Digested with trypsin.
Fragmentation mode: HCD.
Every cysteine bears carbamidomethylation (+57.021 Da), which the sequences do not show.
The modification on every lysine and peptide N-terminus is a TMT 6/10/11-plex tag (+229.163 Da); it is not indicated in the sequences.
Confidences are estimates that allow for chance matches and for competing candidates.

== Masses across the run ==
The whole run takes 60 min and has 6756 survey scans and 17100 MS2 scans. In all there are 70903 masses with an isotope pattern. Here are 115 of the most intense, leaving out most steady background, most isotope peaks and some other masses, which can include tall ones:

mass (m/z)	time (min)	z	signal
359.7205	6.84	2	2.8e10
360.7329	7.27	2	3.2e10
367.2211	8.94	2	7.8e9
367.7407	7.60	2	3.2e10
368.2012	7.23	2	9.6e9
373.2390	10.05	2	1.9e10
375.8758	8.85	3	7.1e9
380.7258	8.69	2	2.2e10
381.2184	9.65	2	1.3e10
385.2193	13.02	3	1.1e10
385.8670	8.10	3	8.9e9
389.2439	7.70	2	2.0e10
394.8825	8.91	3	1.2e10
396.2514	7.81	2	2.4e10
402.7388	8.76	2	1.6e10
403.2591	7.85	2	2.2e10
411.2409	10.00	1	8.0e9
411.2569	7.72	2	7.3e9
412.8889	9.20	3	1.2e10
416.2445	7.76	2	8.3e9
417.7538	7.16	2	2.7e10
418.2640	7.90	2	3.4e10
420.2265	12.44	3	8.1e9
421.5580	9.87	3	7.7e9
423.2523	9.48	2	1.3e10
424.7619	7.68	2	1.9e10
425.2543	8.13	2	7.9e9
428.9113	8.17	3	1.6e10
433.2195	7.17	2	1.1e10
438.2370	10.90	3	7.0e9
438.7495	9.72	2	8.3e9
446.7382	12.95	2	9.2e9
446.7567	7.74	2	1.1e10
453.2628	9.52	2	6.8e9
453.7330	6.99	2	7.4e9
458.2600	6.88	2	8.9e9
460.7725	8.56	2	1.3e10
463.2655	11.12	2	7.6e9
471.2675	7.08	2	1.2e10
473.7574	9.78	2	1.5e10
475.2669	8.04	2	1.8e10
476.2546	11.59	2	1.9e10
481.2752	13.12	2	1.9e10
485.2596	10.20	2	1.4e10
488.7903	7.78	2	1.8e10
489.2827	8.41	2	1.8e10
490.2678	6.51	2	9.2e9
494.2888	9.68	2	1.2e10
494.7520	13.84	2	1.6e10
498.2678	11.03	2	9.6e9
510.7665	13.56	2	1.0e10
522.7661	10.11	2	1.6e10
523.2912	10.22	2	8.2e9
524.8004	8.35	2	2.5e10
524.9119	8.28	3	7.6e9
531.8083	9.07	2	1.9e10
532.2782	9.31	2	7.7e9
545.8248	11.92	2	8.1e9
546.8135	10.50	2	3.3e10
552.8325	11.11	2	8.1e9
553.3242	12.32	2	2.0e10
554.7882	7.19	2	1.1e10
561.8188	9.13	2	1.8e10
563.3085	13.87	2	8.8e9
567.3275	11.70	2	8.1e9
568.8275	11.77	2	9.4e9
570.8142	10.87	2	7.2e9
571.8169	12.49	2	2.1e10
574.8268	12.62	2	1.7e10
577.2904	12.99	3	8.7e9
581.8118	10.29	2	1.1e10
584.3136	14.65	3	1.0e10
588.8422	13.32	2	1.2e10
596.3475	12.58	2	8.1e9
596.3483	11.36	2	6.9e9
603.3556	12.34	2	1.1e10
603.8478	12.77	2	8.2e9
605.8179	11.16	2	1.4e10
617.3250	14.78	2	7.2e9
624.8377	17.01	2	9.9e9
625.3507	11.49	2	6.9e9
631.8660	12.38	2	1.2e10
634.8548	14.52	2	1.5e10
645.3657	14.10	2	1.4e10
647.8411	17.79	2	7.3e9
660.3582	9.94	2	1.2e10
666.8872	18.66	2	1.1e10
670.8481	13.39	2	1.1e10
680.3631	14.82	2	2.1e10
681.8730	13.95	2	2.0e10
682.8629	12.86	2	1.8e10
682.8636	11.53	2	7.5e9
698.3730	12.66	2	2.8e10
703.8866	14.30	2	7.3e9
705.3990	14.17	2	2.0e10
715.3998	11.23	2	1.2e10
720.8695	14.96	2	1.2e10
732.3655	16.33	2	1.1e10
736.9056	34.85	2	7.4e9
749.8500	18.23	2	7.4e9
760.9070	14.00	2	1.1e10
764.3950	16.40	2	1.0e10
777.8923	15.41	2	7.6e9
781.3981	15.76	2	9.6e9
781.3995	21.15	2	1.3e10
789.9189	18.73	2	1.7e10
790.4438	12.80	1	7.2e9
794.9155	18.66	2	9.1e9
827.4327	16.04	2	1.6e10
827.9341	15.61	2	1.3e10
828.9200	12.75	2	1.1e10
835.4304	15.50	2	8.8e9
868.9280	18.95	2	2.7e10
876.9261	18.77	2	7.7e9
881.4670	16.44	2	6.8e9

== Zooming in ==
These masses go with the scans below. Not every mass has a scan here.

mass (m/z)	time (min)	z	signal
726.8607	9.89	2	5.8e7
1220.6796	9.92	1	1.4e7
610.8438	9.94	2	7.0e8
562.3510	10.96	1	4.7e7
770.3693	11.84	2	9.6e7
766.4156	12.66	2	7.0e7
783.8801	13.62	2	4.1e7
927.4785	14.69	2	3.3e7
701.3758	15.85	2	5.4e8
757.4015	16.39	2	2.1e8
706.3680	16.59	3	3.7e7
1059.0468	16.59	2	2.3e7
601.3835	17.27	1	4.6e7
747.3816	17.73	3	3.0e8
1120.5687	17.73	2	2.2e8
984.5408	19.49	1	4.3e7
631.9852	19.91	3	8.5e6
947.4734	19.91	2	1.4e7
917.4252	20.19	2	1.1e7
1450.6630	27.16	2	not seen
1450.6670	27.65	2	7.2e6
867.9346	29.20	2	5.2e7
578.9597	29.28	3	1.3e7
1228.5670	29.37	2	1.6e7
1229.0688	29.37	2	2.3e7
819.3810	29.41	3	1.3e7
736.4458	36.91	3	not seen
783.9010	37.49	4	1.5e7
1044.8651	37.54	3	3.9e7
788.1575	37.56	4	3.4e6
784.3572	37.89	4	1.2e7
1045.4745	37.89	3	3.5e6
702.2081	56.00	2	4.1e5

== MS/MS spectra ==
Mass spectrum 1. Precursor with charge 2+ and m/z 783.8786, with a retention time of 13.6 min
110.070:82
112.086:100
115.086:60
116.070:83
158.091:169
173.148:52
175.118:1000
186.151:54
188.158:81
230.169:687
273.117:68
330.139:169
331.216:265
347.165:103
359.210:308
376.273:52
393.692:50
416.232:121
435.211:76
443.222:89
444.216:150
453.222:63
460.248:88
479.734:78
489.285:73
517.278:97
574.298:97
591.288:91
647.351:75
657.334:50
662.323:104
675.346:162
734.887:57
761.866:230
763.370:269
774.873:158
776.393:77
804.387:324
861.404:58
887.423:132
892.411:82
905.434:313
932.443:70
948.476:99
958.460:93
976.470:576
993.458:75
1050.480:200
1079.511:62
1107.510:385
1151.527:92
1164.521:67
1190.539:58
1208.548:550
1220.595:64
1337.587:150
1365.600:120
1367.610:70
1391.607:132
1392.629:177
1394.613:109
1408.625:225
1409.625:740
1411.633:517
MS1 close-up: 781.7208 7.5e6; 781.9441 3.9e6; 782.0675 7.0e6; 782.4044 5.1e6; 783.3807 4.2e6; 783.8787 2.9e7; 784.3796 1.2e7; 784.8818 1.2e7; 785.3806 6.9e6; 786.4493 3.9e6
Peak annotations:
* 112.09 = immonium R-NH3
* 158.09 = y1-NH3
* 175.12 = y1
* 230.17 = intact tag
* 273.12 = y2-NH3
* 330.14 = y3-NH3
* 331.22 = a1
* 347.17 = y3
* 359.21 = b1
* 416.23 = b2
* 443.22 = y4-NH3
* 460.25 = y4
* 489.29 = a3
* 517.28 = b3
* 574.30 = b4
* 591.29 = y5
* 647.35 = a5
* 657.33 = b5-H2O
* 662.32 = y6
* 675.35 = b5
* 763.37 = y7
* 774.87 = p-H2O++
* 776.39 = a6
* 804.39 = b6
* 887.42 = b7-H2O
* 892.41 = y8
* 905.43 = b7
* 948.48 = a8
* 958.46 = b8-H2O
* 976.47 = b8
* 993.46 = y9
* 1050.48 = y10
* 1079.51 = a9
* 1107.51 = b9
* 1151.53 = y11
* 1190.54 = y12-H2O
* 1208.55 = y12
* 1220.60 = b10
* 1392.63 = b12
Possible sequences:
#1 EGTGTETAMIGDR [0.99]

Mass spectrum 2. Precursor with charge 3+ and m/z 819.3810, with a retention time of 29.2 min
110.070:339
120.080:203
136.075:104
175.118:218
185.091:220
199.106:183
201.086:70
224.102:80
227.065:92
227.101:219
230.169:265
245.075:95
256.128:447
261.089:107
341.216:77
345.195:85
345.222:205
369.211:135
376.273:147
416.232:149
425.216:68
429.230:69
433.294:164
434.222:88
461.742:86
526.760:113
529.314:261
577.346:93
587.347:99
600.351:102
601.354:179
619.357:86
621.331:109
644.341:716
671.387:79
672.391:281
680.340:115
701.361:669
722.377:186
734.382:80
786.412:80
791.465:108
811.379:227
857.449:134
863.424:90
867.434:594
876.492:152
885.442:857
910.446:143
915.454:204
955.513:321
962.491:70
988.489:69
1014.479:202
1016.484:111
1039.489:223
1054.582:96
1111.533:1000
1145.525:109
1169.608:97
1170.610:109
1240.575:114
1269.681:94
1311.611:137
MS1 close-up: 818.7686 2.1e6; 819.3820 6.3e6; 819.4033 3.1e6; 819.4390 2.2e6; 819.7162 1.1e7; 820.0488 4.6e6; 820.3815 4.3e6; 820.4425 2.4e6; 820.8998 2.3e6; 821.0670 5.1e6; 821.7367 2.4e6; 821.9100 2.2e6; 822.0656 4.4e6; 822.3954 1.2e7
Peak annotations:
* 120.08 = immonium F
* 136.08 = immonium Y
* 175.12 = y1
* 185.09 = int. PS
* 199.11 = int. EP-CO
* 201.09 = int. EA
* 227.10 = int. EP
* 230.17 = intact tag
* 261.09 = int. ME
* 345.20 = b1
* 345.22 = y3
* 416.23 = b2
* 434.22 = y7-H2O++
* 529.31 = b3
* 621.33 = y5
* 644.34 = b4
* 701.36 = b5
* 722.38 = y6
* 857.45 = a7
* 867.43 = b7-H2O
* 885.44 = b7
* 988.49 = a8
* 1014.48 = y8
* 1016.48 = b8
* 1111.53 = y9
* 1145.53 = b9
* 1240.58 = y10
* 1311.61 = y11
Possible sequences:
#1 DALDGPSMEAEPEYTFEGLR [0.99]
Apparently also in the isolation window: YDATMVEINPMVEDADGK, 3+, precursor 819.40. Ions: y1 376.27, y2 433.29, y4 619.36, b4 680.34, y5 734.38, b5 811.38, y6 863.42, b6 910.45, y7 962.49, b7 1039.49

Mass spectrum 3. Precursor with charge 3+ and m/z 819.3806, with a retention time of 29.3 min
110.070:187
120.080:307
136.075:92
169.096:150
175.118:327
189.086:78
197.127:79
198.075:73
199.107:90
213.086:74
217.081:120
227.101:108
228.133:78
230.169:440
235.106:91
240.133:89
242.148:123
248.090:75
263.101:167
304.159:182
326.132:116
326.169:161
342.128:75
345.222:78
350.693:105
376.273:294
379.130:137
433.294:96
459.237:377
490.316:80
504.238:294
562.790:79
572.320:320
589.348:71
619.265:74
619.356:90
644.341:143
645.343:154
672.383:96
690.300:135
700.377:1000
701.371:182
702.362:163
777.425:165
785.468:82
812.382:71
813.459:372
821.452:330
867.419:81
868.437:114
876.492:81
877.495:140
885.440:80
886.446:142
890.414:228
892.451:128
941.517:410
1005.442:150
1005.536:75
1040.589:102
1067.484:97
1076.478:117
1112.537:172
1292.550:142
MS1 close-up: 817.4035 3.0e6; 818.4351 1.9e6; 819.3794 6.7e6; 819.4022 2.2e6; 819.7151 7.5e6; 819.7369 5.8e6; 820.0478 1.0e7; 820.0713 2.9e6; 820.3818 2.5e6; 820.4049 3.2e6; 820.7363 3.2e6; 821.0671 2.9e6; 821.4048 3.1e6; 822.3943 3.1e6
Same precursor as scan 2 and at about the same time. Shared peaks include that scan's b4, b7, y1 and y3.
Peak annotations:
* 120.08 = immonium F
* 136.08 = immonium Y
* 175.12 = y1
* 230.17 = intact tag
* 345.22 = y3
* 644.34 = b4
* 885.44 = b7
Possible sequences:
#1 DALDGPSMEAEPEYTFEGLR [0.90]

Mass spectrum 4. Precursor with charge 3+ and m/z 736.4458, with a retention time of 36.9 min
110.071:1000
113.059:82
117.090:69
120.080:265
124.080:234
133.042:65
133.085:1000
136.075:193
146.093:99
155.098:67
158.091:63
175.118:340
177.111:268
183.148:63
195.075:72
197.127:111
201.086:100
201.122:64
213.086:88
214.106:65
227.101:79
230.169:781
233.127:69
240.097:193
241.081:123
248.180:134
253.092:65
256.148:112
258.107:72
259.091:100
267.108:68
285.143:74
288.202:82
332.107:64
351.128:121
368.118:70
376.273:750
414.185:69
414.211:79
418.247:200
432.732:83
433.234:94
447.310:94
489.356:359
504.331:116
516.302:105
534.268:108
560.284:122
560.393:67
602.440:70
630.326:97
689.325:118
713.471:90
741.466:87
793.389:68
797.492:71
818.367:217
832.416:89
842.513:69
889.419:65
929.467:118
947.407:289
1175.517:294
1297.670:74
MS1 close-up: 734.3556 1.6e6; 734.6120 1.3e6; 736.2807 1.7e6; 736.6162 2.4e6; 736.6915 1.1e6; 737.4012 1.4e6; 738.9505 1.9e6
Peak annotations: -
Possible sequences: no reliable match

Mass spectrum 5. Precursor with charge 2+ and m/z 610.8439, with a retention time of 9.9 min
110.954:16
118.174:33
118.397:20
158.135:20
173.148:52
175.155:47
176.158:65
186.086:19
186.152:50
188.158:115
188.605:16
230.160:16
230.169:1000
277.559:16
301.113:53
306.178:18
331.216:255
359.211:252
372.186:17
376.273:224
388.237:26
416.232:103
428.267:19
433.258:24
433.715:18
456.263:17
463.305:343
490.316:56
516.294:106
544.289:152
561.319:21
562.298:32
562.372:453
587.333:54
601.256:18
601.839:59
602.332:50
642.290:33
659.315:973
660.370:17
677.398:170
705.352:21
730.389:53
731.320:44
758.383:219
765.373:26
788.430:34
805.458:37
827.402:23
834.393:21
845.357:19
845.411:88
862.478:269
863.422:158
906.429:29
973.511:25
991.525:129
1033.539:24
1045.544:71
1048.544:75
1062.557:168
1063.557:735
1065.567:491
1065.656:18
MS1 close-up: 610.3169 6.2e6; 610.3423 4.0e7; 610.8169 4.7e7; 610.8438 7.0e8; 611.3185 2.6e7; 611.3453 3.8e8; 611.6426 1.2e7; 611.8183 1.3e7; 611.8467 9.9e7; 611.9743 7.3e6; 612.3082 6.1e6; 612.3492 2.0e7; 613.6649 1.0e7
Peak annotations:
* 186.09 = int. GQ
* 230.17 = intact tag
* 301.11 = int. GQD
* 331.22 = a1
* 359.21 = b1
* 376.27 = y1
* 388.24 = a2
* 416.23 = b2
* 463.31 = y2
* 516.29 = a3
* 544.29 = b3
* 562.37 = y3
* 601.84 = p-H2O++
* 602.33 = p-NH3++
* 642.29 = b4-NH3
* 659.32 = b4
* 660.37 = y4-NH3
* 677.40 = y4
* 730.39 = a5
* 758.38 = b5
* 788.43 = y5-NH3
* 805.46 = y5
* 827.40 = b6-H2O
* 845.41 = b6
* 862.48 = y6
Possible sequences:
#1 EGQDVSK [0.99]

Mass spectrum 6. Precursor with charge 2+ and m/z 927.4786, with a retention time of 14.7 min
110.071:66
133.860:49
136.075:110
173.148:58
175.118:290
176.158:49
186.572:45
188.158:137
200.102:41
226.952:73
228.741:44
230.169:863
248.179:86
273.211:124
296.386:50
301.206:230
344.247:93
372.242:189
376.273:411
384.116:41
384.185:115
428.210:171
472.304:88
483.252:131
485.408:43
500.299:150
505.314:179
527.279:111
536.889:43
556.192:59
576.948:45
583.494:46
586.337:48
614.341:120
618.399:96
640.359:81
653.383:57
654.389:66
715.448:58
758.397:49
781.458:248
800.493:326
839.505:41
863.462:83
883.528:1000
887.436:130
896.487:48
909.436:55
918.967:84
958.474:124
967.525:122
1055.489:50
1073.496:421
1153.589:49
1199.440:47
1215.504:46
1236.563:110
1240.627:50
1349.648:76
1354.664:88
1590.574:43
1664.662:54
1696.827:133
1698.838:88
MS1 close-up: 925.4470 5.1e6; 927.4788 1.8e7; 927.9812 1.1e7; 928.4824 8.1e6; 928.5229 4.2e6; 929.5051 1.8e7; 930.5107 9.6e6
Peak annotations:
* 136.08 = immonium Y
* 200.10 = int. AQ
* 230.17 = intact tag
* 273.21 = a1
* 301.21 = b1
* 344.25 = a2
* 372.24 = b2
* 376.27 = y1
* 472.30 = a3
* 500.30 = b3
* 505.31 = y2
* 614.34 = b4
* 618.40 = y3
* 758.40 = b6
* 781.46 = y4
* 887.44 = b7
* 896.49 = y5
* 918.97 = p-NH3++
* 958.47 = b8
* 967.53 = y6
* 1055.49 = b9-H2O
* 1073.50 = b9
* 1153.59 = y8
* 1236.56 = b10
* 1240.63 = y9
* 1349.65 = b11
* 1354.66 = y10
Possible sequences:
#1 AAQNSGEADYIEK [0.99]

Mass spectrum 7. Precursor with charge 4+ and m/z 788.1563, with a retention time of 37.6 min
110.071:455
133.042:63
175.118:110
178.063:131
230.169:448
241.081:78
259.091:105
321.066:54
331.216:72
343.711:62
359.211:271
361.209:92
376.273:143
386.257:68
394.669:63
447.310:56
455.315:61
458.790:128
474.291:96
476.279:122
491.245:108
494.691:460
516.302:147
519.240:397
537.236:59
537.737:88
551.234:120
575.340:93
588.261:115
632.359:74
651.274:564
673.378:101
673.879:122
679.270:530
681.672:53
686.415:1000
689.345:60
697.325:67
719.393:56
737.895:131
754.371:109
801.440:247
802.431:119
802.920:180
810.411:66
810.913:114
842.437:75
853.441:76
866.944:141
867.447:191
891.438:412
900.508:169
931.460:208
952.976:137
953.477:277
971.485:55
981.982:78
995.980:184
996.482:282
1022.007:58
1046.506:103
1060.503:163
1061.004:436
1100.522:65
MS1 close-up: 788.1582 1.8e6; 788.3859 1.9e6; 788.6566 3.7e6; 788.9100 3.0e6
Peak annotations:
* 175.12 = y1
* 230.17 = intact tag
* 343.71 = y6++
* 361.21 = b1
* 474.29 = b2
* 476.28 = y4
* 575.34 = b3
* 632.36 = b4
* 686.42 = y6
* 719.39 = b5
* 801.44 = y7
* 810.41 = b11++
* 810.91 = b11++ 13C
* 891.44 = b7
* 900.51 = y8
Possible sequences:
#1 MLTGSGDP(ox)KEEEEEELVDPLTTVR at M+1 [0.70]

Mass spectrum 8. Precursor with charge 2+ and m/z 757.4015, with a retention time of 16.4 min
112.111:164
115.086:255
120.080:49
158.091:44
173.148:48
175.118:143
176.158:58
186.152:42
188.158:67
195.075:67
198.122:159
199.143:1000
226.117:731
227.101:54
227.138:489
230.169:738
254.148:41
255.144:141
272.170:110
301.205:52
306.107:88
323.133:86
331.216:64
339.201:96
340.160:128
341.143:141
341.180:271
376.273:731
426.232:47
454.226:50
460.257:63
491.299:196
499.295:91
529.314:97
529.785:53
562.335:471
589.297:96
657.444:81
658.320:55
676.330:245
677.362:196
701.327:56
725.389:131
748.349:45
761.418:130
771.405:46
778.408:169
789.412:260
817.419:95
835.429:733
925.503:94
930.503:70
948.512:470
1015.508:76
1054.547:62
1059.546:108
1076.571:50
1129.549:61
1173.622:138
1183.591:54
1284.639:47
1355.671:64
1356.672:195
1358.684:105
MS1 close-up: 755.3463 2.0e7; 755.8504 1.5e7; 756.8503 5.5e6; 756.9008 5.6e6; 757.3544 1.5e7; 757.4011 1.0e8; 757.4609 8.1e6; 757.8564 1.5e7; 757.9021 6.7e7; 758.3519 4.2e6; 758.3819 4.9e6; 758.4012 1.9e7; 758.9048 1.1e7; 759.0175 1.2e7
Peak annotations:
* 158.09 = y1-NH3
* 175.12 = y1
* 230.17 = intact tag
* 255.14 = y2-NH3
* 272.17 = y2
* 331.22 = b1
* 460.26 = b2
* 499.30 = y4
* 589.30 = b3
* 658.32 = b4-H2O
* 676.33 = b4
* 725.39 = y6
* 761.42 = a5
* 771.41 = b5-H2O
* 789.41 = b5
* 925.50 = y8
* 1015.51 = b7
* 1054.55 = y9
* 1129.55 = b8
* 1183.59 = y10
Possible sequences:
#1 TEESLPENLPR [0.99]

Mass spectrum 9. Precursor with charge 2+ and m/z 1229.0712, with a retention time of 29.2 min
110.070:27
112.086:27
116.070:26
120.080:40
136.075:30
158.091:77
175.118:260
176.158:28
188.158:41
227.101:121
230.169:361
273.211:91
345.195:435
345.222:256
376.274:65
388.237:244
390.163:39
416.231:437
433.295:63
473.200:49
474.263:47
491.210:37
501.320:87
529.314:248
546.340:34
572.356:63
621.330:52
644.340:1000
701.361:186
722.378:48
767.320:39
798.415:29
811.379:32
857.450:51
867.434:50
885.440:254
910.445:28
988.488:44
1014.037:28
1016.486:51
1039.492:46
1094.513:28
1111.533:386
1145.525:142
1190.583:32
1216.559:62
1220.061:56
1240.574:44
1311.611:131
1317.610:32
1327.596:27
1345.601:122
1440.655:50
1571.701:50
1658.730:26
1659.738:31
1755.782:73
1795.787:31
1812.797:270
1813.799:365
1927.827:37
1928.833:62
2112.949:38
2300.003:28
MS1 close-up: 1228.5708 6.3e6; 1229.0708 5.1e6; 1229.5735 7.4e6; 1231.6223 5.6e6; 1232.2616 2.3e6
Peak annotations:
* 112.09 = immonium R-NH3
* 120.08 = immonium F
* 136.08 = immonium Y
* 158.09 = y1-NH3
* 175.12 = y1
* 227.10 = int. EP
* 230.17 = intact tag
* 345.20 = b1
* 345.22 = y3
* 388.24 = a2
* 390.16 = int. PEY
* 416.23 = b2
* 474.26 = y4
* 491.21 = int. PEYT
* 501.32 = a3
* 529.31 = b3
* 621.33 = y5
* 644.34 = b4
* 701.36 = b5
* 722.38 = y6
* 767.32 = int. PEYTFE
* 798.42 = b6
* 857.45 = a7
* 867.43 = b7-H2O
* 885.44 = b7
* 988.49 = a8
* 1016.49 = b8
* 1094.51 = y9-NH3
* 1111.53 = y9
* 1145.53 = b9
* 1216.56 = b10
* 1220.06 = p-NH3++
* 1240.57 = y10
* 1311.61 = y11
* 1317.61 = a11
* 1327.60 = b11-H2O
* 1345.60 = b11
* 1440.66 = y12
* 1571.70 = b13
* 1658.73 = y14
* 1659.74 = y14 13C
* 1755.78 = y15
* 1812.80 = y16
* 1813.80 = y16 13C
* 1927.83 = y17
* 1928.83 = y17 13C
Possible sequences:
#1 DALDGPSMEAEPEYTFEGLR at M+1 [0.99]

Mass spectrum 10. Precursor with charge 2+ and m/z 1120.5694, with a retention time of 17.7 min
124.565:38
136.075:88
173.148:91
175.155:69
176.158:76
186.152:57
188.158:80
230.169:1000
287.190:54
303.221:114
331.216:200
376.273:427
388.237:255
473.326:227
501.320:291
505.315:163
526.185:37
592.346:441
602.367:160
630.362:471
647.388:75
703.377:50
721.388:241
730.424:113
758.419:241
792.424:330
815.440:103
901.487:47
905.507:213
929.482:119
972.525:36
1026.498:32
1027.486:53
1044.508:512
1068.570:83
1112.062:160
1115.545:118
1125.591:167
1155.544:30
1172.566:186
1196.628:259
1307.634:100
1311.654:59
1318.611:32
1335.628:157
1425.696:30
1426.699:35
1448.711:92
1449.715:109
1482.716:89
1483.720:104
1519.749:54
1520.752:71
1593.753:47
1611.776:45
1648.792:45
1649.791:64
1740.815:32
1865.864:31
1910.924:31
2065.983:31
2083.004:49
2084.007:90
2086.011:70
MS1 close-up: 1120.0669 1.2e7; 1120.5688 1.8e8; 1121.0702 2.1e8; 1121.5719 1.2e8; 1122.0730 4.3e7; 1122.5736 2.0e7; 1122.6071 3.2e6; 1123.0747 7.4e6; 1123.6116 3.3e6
Peak annotations:
* 136.08 = immonium Y
* 230.17 = intact tag
* 303.22 = a1
* 331.22 = b1
* 376.27 = y1
* 388.24 = b2
* 473.33 = a3
* 501.32 = b3
* 505.32 = y2
* 592.35 = y3
* 602.37 = a4
* 630.36 = b4
* 703.38 = y4-H2O
* 721.39 = y4
* 730.42 = a5
* 758.42 = b5
* 792.42 = y5
* 815.44 = b6
* 901.49 = a7
* 905.51 = y6
* 929.48 = b7
* 1026.50 = b8-H2O
* 1027.49 = b8-NH3
* 1044.51 = b8
* 1068.57 = y7
* 1112.06 = p-NH3++
* 1115.55 = b9
* 1125.59 = y8
* 1155.54 = b10-NH3
* 1172.57 = b10
* 1196.63 = y9
* 1307.63 = a11
* 1311.65 = y10
* 1318.61 = b11-NH3
* 1335.63 = b11
* 1425.70 = y11
* 1426.70 = y11 13C
* 1448.71 = b12
* 1449.72 = b12 13C
* 1482.72 = y12
* 1483.72 = y12 13C
* 1519.75 = b13
* 1520.75 = b13 13C
* 1593.75 = y13-NH3
* 1648.79 = b14
* 1649.79 = b14 13C
Possible sequences:
#1 TGLEQGNDAGYLAESEK [0.99]

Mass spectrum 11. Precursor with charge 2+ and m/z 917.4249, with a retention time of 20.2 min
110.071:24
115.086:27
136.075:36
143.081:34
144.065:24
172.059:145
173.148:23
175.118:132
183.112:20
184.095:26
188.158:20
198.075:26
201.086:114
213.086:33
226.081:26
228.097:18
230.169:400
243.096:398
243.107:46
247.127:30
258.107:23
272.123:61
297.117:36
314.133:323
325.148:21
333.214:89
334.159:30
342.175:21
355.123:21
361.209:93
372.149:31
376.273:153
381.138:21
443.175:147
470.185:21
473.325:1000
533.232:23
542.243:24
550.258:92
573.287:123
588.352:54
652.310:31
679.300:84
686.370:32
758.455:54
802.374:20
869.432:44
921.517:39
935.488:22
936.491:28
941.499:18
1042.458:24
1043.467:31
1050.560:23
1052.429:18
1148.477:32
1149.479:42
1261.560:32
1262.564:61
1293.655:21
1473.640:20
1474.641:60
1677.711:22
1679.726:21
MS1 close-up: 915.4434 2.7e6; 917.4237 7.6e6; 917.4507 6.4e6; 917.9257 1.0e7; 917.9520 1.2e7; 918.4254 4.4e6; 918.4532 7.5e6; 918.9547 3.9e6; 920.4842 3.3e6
Peak annotations:
* 136.08 = immonium Y
* 175.12 = y1
* 230.17 = intact tag
* 333.21 = a1
* 361.21 = b1
* 533.23 = y4-NH3
* 550.26 = y4
* 573.29 = b3
* 679.30 = y5
* 686.37 = b4
* 1148.48 = y10
* 1149.48 = y10 13C
* 1261.56 = y11
* 1473.64 = y13
Possible sequences:
#1 MPDLPGAEDEPYDR [0.90]

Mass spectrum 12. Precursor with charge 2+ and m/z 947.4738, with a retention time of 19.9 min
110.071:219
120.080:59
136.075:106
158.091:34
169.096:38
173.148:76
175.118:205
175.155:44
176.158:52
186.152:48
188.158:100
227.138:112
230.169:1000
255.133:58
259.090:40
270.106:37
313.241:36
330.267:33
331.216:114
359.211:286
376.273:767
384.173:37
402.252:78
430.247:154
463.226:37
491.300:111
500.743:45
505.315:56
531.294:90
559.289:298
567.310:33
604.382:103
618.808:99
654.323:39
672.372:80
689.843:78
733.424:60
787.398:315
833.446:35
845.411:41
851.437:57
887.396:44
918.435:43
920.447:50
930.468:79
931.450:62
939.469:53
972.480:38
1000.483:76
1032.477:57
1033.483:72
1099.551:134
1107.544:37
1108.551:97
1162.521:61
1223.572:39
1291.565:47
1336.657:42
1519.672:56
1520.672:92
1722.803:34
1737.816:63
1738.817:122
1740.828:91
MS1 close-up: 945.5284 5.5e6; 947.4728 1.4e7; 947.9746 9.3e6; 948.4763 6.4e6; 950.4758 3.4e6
Peak annotations:
* 230.17 = intact tag
* 331.22 = a1
* 359.21 = b1
* 376.27 = y1
* 402.25 = a2
* 430.25 = b2
* 491.30 = y2
* 531.29 = a3
* 559.29 = b3
* 604.38 = y3
* 672.37 = b4
* 733.42 = y4
* 787.40 = b5
* 918.44 = b6
* 1032.48 = b7
* 1033.48 = b7 13C
* 1107.54 = y7
Possible sequences:
#1 EAELDMNEELDK [0.99]

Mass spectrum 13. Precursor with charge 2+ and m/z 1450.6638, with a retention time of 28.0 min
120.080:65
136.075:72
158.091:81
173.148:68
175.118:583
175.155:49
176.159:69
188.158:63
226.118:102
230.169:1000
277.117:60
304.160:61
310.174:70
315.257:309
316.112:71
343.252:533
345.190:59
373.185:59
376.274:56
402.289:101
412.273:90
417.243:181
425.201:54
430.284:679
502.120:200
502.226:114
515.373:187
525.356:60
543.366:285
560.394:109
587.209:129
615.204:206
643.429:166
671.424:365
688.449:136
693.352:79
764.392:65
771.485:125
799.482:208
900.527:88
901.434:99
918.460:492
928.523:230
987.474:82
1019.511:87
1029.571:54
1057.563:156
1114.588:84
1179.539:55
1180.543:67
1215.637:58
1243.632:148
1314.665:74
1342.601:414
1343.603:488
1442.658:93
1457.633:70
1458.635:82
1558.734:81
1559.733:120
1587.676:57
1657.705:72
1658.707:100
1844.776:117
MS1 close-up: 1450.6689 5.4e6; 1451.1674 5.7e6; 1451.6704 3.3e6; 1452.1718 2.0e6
Peak annotations:
* 120.08 = immonium F
* 136.08 = immonium Y
* 158.09 = y1-NH3
* 175.12 = y1
* 226.12 = int. PGA
* 230.17 = intact tag
* 277.12 = int. FE
* 304.16 = y2
* 315.26 = a1
* 316.11 = int. EEG
* 343.25 = b1
* 373.19 = int. PGAF
* 402.29 = a2
* 412.27 = b2-H2O
* 417.24 = y3
* 430.28 = b2
* 502.23 = int. PGAFE
* 515.37 = a3
* 525.36 = b3-H2O
* 543.37 = b3
* 643.43 = a4
* 671.42 = b4
* 693.35 = y5
* 764.39 = y6
* 771.49 = a5
* 799.48 = b5
* 900.53 = a6
* 901.43 = y8-NH3
* 918.46 = y8
* 928.52 = b6
* 1019.51 = y9
* 1029.57 = a7
* 1057.56 = b7
* 1114.59 = b8
* 1179.54 = y10
* 1180.54 = y10 13C
* 1215.64 = a9
* 1243.63 = b9
* 1314.67 = b10
* 1342.60 = y11
* 1343.60 = y11 13C
* 1457.63 = y12
* 1458.64 = y12 13C
* 1558.73 = b12
* 1559.73 = b12 13C
* 1657.71 = y14
* 1658.71 = y14 13C
Possible sequences:
#1 LSLQQEEGEAEDYCTPGAFELER [0.99]

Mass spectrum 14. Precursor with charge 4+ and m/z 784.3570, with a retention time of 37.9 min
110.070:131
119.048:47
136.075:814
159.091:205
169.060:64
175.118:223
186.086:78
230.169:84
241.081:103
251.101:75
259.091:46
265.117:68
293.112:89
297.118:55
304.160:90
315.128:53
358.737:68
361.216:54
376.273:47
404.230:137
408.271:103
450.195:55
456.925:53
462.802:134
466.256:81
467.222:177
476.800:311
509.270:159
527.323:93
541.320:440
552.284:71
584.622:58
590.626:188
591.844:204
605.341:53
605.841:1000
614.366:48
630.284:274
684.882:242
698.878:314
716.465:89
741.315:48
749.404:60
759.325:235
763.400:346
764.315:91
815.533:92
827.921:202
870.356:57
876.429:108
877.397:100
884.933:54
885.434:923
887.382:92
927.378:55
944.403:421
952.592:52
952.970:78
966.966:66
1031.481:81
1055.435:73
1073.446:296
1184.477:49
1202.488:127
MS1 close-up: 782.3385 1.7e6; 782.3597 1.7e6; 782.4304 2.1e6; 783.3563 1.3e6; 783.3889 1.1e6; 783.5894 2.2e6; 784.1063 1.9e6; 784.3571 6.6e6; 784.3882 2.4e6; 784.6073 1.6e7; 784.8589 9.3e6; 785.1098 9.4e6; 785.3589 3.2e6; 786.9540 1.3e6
Peak annotations:
* 110.07 = immonium H
* 136.08 = immonium Y
* 159.09 = immonium W
* 175.12 = y1
* 186.09 = int. GQ
* 230.17 = intact tag
* 241.08 = int. EE-H2O
* 259.09 = int. EE
* 265.12 = int. YE-CO
* 293.11 = int. YE
* 297.12 = int. EGQ-H2O
* 304.16 = y2
* 315.13 = int. EGQ
* 358.74 = b2++
* 361.22 = b5+++
* 404.23 = b6+++
* 408.27 = b3++
* 450.20 = y3-NH3
* 466.26 = b7+++
* 467.22 = y3
* 476.80 = b4++
* 509.27 = b8+++
* 541.32 = b5++
* 552.28 = b9+++
* 590.63 = b10+++
* 605.84 = b6++
* 630.28 = y4
* 698.88 = b7++
* 716.47 = b2
* 741.32 = y5-H2O
* 759.33 = y5
* 763.40 = b8++
* 815.53 = b3
* 827.92 = b9++
* 870.36 = y6-NH3
* 876.43 = b10-H2O++
* 885.43 = b10++
* 887.38 = y6
* 927.38 = y7-NH3
* 944.40 = y7
* 952.59 = b4
* 966.97 = b11++
* 1031.48 = b12++
* 1055.44 = y8-H2O
* 1073.45 = y8
* 1184.48 = y9-H2O
* 1202.49 = y9
Possible sequences:
#1 KEVHEEWEEDYEEGQEYYER [0.99]

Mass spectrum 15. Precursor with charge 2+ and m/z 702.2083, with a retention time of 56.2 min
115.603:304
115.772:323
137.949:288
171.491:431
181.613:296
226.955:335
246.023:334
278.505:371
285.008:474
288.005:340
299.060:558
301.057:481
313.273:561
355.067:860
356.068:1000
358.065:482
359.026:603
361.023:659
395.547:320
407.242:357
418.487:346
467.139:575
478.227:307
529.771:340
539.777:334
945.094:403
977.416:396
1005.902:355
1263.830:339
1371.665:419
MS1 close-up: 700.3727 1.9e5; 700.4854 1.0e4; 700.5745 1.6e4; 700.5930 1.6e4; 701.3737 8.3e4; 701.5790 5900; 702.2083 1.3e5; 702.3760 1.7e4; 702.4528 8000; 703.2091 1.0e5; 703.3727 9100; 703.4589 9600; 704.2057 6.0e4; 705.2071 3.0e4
Peak annotations: -
Possible sequences: unknown

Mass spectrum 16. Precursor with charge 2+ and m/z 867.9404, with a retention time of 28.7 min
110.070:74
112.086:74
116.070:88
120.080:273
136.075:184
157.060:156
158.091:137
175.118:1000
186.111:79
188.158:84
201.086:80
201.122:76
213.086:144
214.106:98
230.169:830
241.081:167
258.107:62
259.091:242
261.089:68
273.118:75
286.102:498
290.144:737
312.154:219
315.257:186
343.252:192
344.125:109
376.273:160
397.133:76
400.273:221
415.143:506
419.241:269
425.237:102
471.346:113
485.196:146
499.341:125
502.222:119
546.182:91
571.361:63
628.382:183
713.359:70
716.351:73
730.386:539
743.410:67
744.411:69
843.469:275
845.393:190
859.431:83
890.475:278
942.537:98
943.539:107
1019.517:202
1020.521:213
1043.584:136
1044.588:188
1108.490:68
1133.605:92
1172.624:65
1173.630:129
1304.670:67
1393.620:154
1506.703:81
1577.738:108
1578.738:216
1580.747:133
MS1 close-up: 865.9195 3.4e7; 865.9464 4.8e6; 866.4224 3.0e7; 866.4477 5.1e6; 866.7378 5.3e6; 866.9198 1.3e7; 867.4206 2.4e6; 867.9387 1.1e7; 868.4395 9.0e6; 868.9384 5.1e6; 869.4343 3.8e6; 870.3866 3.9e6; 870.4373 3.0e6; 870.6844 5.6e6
Peak annotations:
* 112.09 = immonium R-NH3
* 120.08 = immonium F
* 158.09 = y1-NH3
* 175.12 = y1
* 230.17 = intact tag
* 273.12 = y2-NH3
* 290.14 = y2
* 315.26 = a1
* 343.25 = b1
* 400.27 = b2
* 471.35 = a3
* 485.20 = y4-NH3
* 499.34 = b3
* 502.22 = y4
* 628.38 = b4
* 716.35 = y6
* 845.39 = y7
* 890.48 = b6
* 1019.52 = b7
* 1020.52 = b7 13C
Possible sequences:
#1 LGVEFDEITPDDR [0.90]

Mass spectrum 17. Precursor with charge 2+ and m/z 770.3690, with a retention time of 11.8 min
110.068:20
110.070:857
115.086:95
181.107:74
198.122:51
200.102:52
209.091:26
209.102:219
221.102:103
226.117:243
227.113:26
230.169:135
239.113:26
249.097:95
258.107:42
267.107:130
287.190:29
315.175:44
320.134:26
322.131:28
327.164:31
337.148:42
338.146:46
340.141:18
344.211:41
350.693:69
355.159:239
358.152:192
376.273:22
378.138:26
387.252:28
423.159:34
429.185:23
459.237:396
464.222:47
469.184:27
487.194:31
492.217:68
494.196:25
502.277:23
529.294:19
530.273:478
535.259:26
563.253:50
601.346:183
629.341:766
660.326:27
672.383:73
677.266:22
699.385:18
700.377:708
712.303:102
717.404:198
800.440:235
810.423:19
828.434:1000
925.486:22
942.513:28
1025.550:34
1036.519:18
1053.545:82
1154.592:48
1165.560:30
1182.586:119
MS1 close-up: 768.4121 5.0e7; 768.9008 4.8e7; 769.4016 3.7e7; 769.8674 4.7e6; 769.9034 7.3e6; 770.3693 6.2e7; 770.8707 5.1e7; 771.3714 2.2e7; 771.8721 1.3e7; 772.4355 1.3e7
Peak annotations:
* 110.07 = immonium H
* 181.11 = int. HA-CO
* 198.12 = int. QP-CO
* 200.10 = int. AQ
* 209.10 = int. HA
* 226.12 = int. QP
* 230.17 = intact tag
* 239.11 = int. EH-CO
* 249.10 = int. EH-H2O
* 258.11 = int. QE
* 267.11 = int. EH
* 287.19 = b1
* 320.13 = int. EHA-H2O
* 337.15 = int. PQE-H2O
* 338.15 = int. EHA
* 340.14 = y3-H2O
* 344.21 = b2
* 355.16 = int. PQE
* 358.15 = y3
* 459.24 = b3
* 469.18 = y4-H2O
* 487.19 = y4
* 492.22 = int. PQEH
* 502.28 = a4
* 530.27 = b4
* 563.25 = int. PQEHA
* 601.35 = a5
* 629.34 = b5
* 660.33 = b11++
* 672.38 = a6
* 700.38 = b6
* 712.30 = y6
* 800.44 = a7
* 810.42 = b7-H2O
* 828.43 = b7
* 925.49 = b8
* 1025.55 = a9
* 1036.52 = b9-NH3
* 1053.55 = b9
* 1154.59 = a10
* 1165.56 = b10-NH3
* 1182.59 = b10
Possible sequences:
#1 GGDAVAQPQEHAM [0.99]

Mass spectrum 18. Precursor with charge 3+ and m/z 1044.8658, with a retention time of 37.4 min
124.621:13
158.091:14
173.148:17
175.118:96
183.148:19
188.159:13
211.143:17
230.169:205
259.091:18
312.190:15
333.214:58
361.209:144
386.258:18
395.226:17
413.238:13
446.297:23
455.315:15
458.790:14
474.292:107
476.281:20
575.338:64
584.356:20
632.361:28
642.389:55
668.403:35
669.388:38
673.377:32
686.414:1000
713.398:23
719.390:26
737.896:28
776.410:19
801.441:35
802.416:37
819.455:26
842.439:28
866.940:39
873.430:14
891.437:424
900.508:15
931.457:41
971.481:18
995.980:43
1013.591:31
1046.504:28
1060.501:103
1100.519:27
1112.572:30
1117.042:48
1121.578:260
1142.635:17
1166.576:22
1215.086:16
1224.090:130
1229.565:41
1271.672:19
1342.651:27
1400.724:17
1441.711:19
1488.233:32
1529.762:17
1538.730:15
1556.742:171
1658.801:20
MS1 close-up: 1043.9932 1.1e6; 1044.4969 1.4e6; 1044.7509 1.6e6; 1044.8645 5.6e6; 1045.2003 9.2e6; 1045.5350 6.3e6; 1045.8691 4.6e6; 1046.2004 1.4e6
Peak annotations:
* 158.09 = y1-NH3
* 175.12 = y1
* 183.15 = int. PL-CO
* 211.14 = int. PL
* 230.17 = intact tag
* 259.09 = int. EE
* 312.19 = int. PLT
* 333.21 = a1
* 361.21 = b1
* 413.24 = int. PLTT
* 446.30 = a2
* 455.32 = int. PK
* 474.29 = b2
* 476.28 = y4
* 575.34 = b3
* 584.36 = int. PKE
* 632.36 = b4
* 668.40 = y6-H2O
* 669.39 = y6-NH3
* 673.38 = b9++
* 686.41 = y6
* 713.40 = int. PKEE
* 719.39 = b5
* 737.90 = b10++
* 776.41 = b6
* 801.44 = y7
* 802.42 = b11++
* 842.44 = int. PKEEE
* 866.94 = b12++
* 873.43 = b7-H2O
* 891.44 = b7
* 900.51 = y8
* 931.46 = b13++
* 971.48 = int. PKEEEE
* 995.98 = b14++
* 1013.59 = y9
* 1060.50 = b15++
* 1112.57 = y17-H2O++
* 1117.04 = b16++
* 1121.58 = y17++
* 1142.64 = y10
* 1166.58 = b17++
* 1215.09 = b18-H2O++
* 1224.09 = b18++
* 1271.67 = y11
* 1400.72 = y12
* 1529.76 = y13
* 1658.80 = y14
Possible sequences:
#1 MLTGSGDPKEEEEEELVDPLTTVR [0.99]

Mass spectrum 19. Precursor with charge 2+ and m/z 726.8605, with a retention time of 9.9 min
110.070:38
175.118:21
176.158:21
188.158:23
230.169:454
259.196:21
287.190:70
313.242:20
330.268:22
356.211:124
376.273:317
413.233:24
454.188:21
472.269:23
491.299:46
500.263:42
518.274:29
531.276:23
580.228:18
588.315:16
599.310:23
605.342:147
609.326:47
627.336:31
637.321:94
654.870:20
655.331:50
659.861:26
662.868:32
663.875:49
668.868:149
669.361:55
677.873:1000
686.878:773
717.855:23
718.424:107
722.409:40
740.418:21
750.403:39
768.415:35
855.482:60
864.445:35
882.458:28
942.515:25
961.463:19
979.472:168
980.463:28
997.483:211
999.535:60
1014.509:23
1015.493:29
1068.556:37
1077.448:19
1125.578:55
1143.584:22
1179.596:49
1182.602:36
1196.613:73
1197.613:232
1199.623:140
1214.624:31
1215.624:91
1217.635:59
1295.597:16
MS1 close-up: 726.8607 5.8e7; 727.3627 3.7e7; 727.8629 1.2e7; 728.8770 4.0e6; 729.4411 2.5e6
Peak annotations: -
Possible sequences: none found

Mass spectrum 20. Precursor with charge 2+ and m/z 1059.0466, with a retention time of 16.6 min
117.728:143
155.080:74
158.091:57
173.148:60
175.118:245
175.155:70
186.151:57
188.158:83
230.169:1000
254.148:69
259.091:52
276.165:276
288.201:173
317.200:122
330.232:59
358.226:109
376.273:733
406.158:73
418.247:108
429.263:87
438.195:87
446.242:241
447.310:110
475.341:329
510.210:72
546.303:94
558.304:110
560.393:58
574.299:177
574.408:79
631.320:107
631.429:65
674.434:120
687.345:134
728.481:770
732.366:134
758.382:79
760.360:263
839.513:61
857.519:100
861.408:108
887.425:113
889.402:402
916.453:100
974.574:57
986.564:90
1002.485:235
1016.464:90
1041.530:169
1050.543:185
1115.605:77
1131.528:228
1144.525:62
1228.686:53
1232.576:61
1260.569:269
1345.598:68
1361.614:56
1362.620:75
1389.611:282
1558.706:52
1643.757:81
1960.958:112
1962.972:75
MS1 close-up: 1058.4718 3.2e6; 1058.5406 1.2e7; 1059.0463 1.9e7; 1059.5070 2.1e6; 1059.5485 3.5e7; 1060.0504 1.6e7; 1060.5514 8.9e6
Peak annotations:
* 155.08 = int. PG
* 230.17 = intact tag
* 254.15 = int. PGV
* 259.09 = int. EE
* 317.20 = b1
* 376.27 = y1
* 418.25 = a2
* 446.24 = b2
* 475.34 = y2
* 546.30 = a3
* 558.30 = y8++
* 574.30 = b3
* 574.41 = y3
* 631.32 = b4
* 631.43 = y4
* 728.48 = y5
* 732.37 = a5
* 760.36 = b5
* 839.51 = y6-H2O
* 857.52 = y6
* 861.41 = a6
* 889.40 = b6
* 986.56 = y7
* 1002.49 = b7
* 1115.61 = y8
* 1131.53 = b8
* 1228.69 = y9
* 1232.58 = a9
* 1260.57 = b9
* 1361.61 = a10
* 1362.62 = a10 13C
* 1389.61 = b10
Possible sequences:
#1 SEQGEELEEEPGVVK [0.99]

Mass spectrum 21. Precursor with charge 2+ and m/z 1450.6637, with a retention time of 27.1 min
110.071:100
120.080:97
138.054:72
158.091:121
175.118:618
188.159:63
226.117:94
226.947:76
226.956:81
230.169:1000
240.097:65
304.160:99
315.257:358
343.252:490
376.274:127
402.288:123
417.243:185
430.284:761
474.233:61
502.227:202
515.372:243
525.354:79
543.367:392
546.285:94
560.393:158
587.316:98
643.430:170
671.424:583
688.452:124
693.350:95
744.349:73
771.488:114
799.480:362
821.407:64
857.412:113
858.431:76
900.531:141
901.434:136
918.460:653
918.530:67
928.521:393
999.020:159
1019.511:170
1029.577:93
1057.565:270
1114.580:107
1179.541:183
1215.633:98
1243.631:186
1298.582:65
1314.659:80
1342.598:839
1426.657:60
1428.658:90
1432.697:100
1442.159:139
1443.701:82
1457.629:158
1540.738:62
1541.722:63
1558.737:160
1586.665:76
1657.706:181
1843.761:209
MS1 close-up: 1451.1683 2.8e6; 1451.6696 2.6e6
Same precursor as scan 13. The peaks in common include that scan's y3, y5, y8, y9, y10, y11, y12 and y14.
Peak annotations:
* 120.08 = immonium F
* 158.09 = y1-NH3
* 175.12 = y1
* 226.12 = int. PGA
* 230.17 = intact tag
* 304.16 = y2
* 315.26 = a1
* 343.25 = b1
* 402.29 = a2
* 417.24 = y3
* 430.28 = b2
* 502.23 = int. PGAFE
* 515.37 = a3
* 525.35 = b3-H2O
* 543.37 = b3
* 546.29 = y4
* 643.43 = a4
* 671.42 = b4
* 693.35 = y5
* 771.49 = a5
* 799.48 = b5
* 821.41 = y7
* 900.53 = a6
* 901.43 = y8-NH3
* 918.46 = y8
* 928.52 = b6
* 1019.51 = y9
* 1029.58 = a7
* 1057.57 = b7
* 1114.58 = b8
* 1179.54 = y10
* 1215.63 = a9
* 1243.63 = b9
* 1314.66 = b10
* 1342.60 = y11
* 1442.16 = p-NH3++
* 1443.70 = b11
* 1457.63 = y12
* 1540.74 = b12-H2O
* 1541.72 = b12-NH3
* 1558.74 = b12
* 1586.67 = y13
* 1657.71 = y14
* 1843.76 = y16
Possible sequences:
#1 LSLQQEEGEAEDYCTPGAFELER [0.99]

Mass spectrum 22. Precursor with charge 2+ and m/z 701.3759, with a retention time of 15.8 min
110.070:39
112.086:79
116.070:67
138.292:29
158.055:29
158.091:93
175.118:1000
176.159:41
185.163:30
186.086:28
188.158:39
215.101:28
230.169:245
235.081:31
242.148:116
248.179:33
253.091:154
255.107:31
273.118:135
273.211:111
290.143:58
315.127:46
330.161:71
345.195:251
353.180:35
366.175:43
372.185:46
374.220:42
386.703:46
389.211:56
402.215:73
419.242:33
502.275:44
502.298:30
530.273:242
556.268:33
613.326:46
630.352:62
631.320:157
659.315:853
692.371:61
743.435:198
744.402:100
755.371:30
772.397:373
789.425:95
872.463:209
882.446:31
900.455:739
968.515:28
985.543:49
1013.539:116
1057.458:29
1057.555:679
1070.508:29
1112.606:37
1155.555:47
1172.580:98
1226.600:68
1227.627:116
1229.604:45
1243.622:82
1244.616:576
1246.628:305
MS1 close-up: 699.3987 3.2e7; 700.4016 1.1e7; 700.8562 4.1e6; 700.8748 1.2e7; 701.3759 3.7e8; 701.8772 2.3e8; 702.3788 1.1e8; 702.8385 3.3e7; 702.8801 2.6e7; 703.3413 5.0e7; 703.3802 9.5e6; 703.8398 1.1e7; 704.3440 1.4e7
Peak annotations:
* 112.09 = immonium R-NH3
* 158.09 = y1-NH3
* 175.12 = y1
* 186.09 = int. GQ
* 215.10 = int. VD
* 230.17 = intact tag
* 242.15 = int. LQ
* 273.12 = y2-NH3
* 290.14 = y2
* 315.13 = int. GQE
* 345.20 = b1
* 372.19 = y3-NH3
* 374.22 = a2
* 389.21 = y3
* 402.22 = b2
* 502.28 = a3
* 502.30 = y4
* 530.27 = b3
* 613.33 = y5-NH3
* 630.35 = y5
* 631.32 = a4
* 659.32 = b4
* 692.37 = p-H2O++
* 743.44 = y6
* 744.40 = a5
* 755.37 = b5-NH3
* 772.40 = b5
* 872.46 = a6
* 882.45 = b6-H2O
* 900.46 = b6
* 985.54 = a7
* 1013.54 = b7
* 1057.56 = y9
* 1112.61 = b8
* 1227.63 = b9
Possible sequences:
#1 DGQELQIVDR [0.99]

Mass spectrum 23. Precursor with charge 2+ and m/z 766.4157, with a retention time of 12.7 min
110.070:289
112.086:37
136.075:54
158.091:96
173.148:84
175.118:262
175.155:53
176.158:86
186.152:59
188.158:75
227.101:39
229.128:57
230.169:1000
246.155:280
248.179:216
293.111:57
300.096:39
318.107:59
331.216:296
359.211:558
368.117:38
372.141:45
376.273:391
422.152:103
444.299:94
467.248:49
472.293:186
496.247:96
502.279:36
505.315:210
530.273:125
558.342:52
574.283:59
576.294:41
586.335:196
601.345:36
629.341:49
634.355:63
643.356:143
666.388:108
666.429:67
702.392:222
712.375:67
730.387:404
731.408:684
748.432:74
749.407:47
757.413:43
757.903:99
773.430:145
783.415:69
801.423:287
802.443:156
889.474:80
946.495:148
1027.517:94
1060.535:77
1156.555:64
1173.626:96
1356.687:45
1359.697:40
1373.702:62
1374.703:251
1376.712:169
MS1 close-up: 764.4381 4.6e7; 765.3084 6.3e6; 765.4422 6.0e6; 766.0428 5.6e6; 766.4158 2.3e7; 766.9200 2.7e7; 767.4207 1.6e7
Peak annotations:
* 227.10 = int. PE
* 230.17 = intact tag
* 331.22 = a1
* 359.21 = b1
* 376.27 = y1
* 444.30 = a2
* 472.29 = b2
* 505.32 = y2
* 558.34 = a3
* 586.34 = b3
* 634.36 = y3
* 643.36 = b4
* 702.39 = a5
* 712.38 = b5-H2O
* 730.39 = b5
* 731.41 = y4
* 757.41 = p-H2O++
* 757.90 = p-NH3++
* 773.43 = a6
* 783.42 = b6-H2O
* 801.42 = b6
* 802.44 = y5
* 889.47 = y6
* 946.50 = y7
* 1027.52 = b8
* 1060.54 = y8
* 1156.56 = b9
* 1173.63 = y9
Possible sequences:
#1 ELNGSAPEEK [0.99]

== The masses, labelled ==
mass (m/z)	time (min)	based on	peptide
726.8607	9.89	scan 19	unlabelled
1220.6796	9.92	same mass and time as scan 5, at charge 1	EGQDVSK
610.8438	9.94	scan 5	EGQDVSK
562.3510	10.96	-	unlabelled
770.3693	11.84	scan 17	GGDAVAQPQEHAM
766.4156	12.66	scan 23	ELNGSAPEEK
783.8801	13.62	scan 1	EGTGTETAMIGDR
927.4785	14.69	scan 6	AAQNSGEADYIEK
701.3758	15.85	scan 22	DGQELQIVDR
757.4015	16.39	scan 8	TEESLPENLPR
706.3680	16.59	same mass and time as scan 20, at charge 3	SEQGEELEEEPGVVK
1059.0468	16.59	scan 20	SEQGEELEEEPGVVK
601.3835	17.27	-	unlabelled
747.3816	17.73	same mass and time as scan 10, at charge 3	TGLEQGNDAGYLAESEK
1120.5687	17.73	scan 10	TGLEQGNDAGYLAESEK
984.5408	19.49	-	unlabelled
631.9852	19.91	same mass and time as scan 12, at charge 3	EAELDMNEELDK
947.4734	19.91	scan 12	EAELDMNEELDK
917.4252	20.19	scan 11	MPDLPGAEDEPYDR
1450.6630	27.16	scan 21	LSLQQEEGEAEDYCTPGAFELER
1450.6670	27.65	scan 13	LSLQQEEGEAEDYCTPGAFELER
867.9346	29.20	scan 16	LGVEFDEITPDDR
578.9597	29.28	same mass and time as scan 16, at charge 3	LGVEFDEITPDDR
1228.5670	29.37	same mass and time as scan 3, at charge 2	DALDGPSMEAEPEYTFEGLR
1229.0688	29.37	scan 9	DALDGPSMEAEPEYTFEGLR at M+1
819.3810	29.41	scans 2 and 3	DALDGPSMEAEPEYTFEGLR
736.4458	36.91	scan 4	unlabelled
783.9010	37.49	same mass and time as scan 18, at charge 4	MLTGSGDPKEEEEEELVDPLTTVR
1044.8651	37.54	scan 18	MLTGSGDPKEEEEEELVDPLTTVR
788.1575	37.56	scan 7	MLTGSGDP(ox)KEEEEEELVDPLTTVR at M+1 (uncertain)
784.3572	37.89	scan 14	KEVHEEWEEDYEEGQEYYER
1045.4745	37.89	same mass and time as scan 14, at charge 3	KEVHEEWEEDYEEGQEYYER
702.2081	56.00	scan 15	unlabelled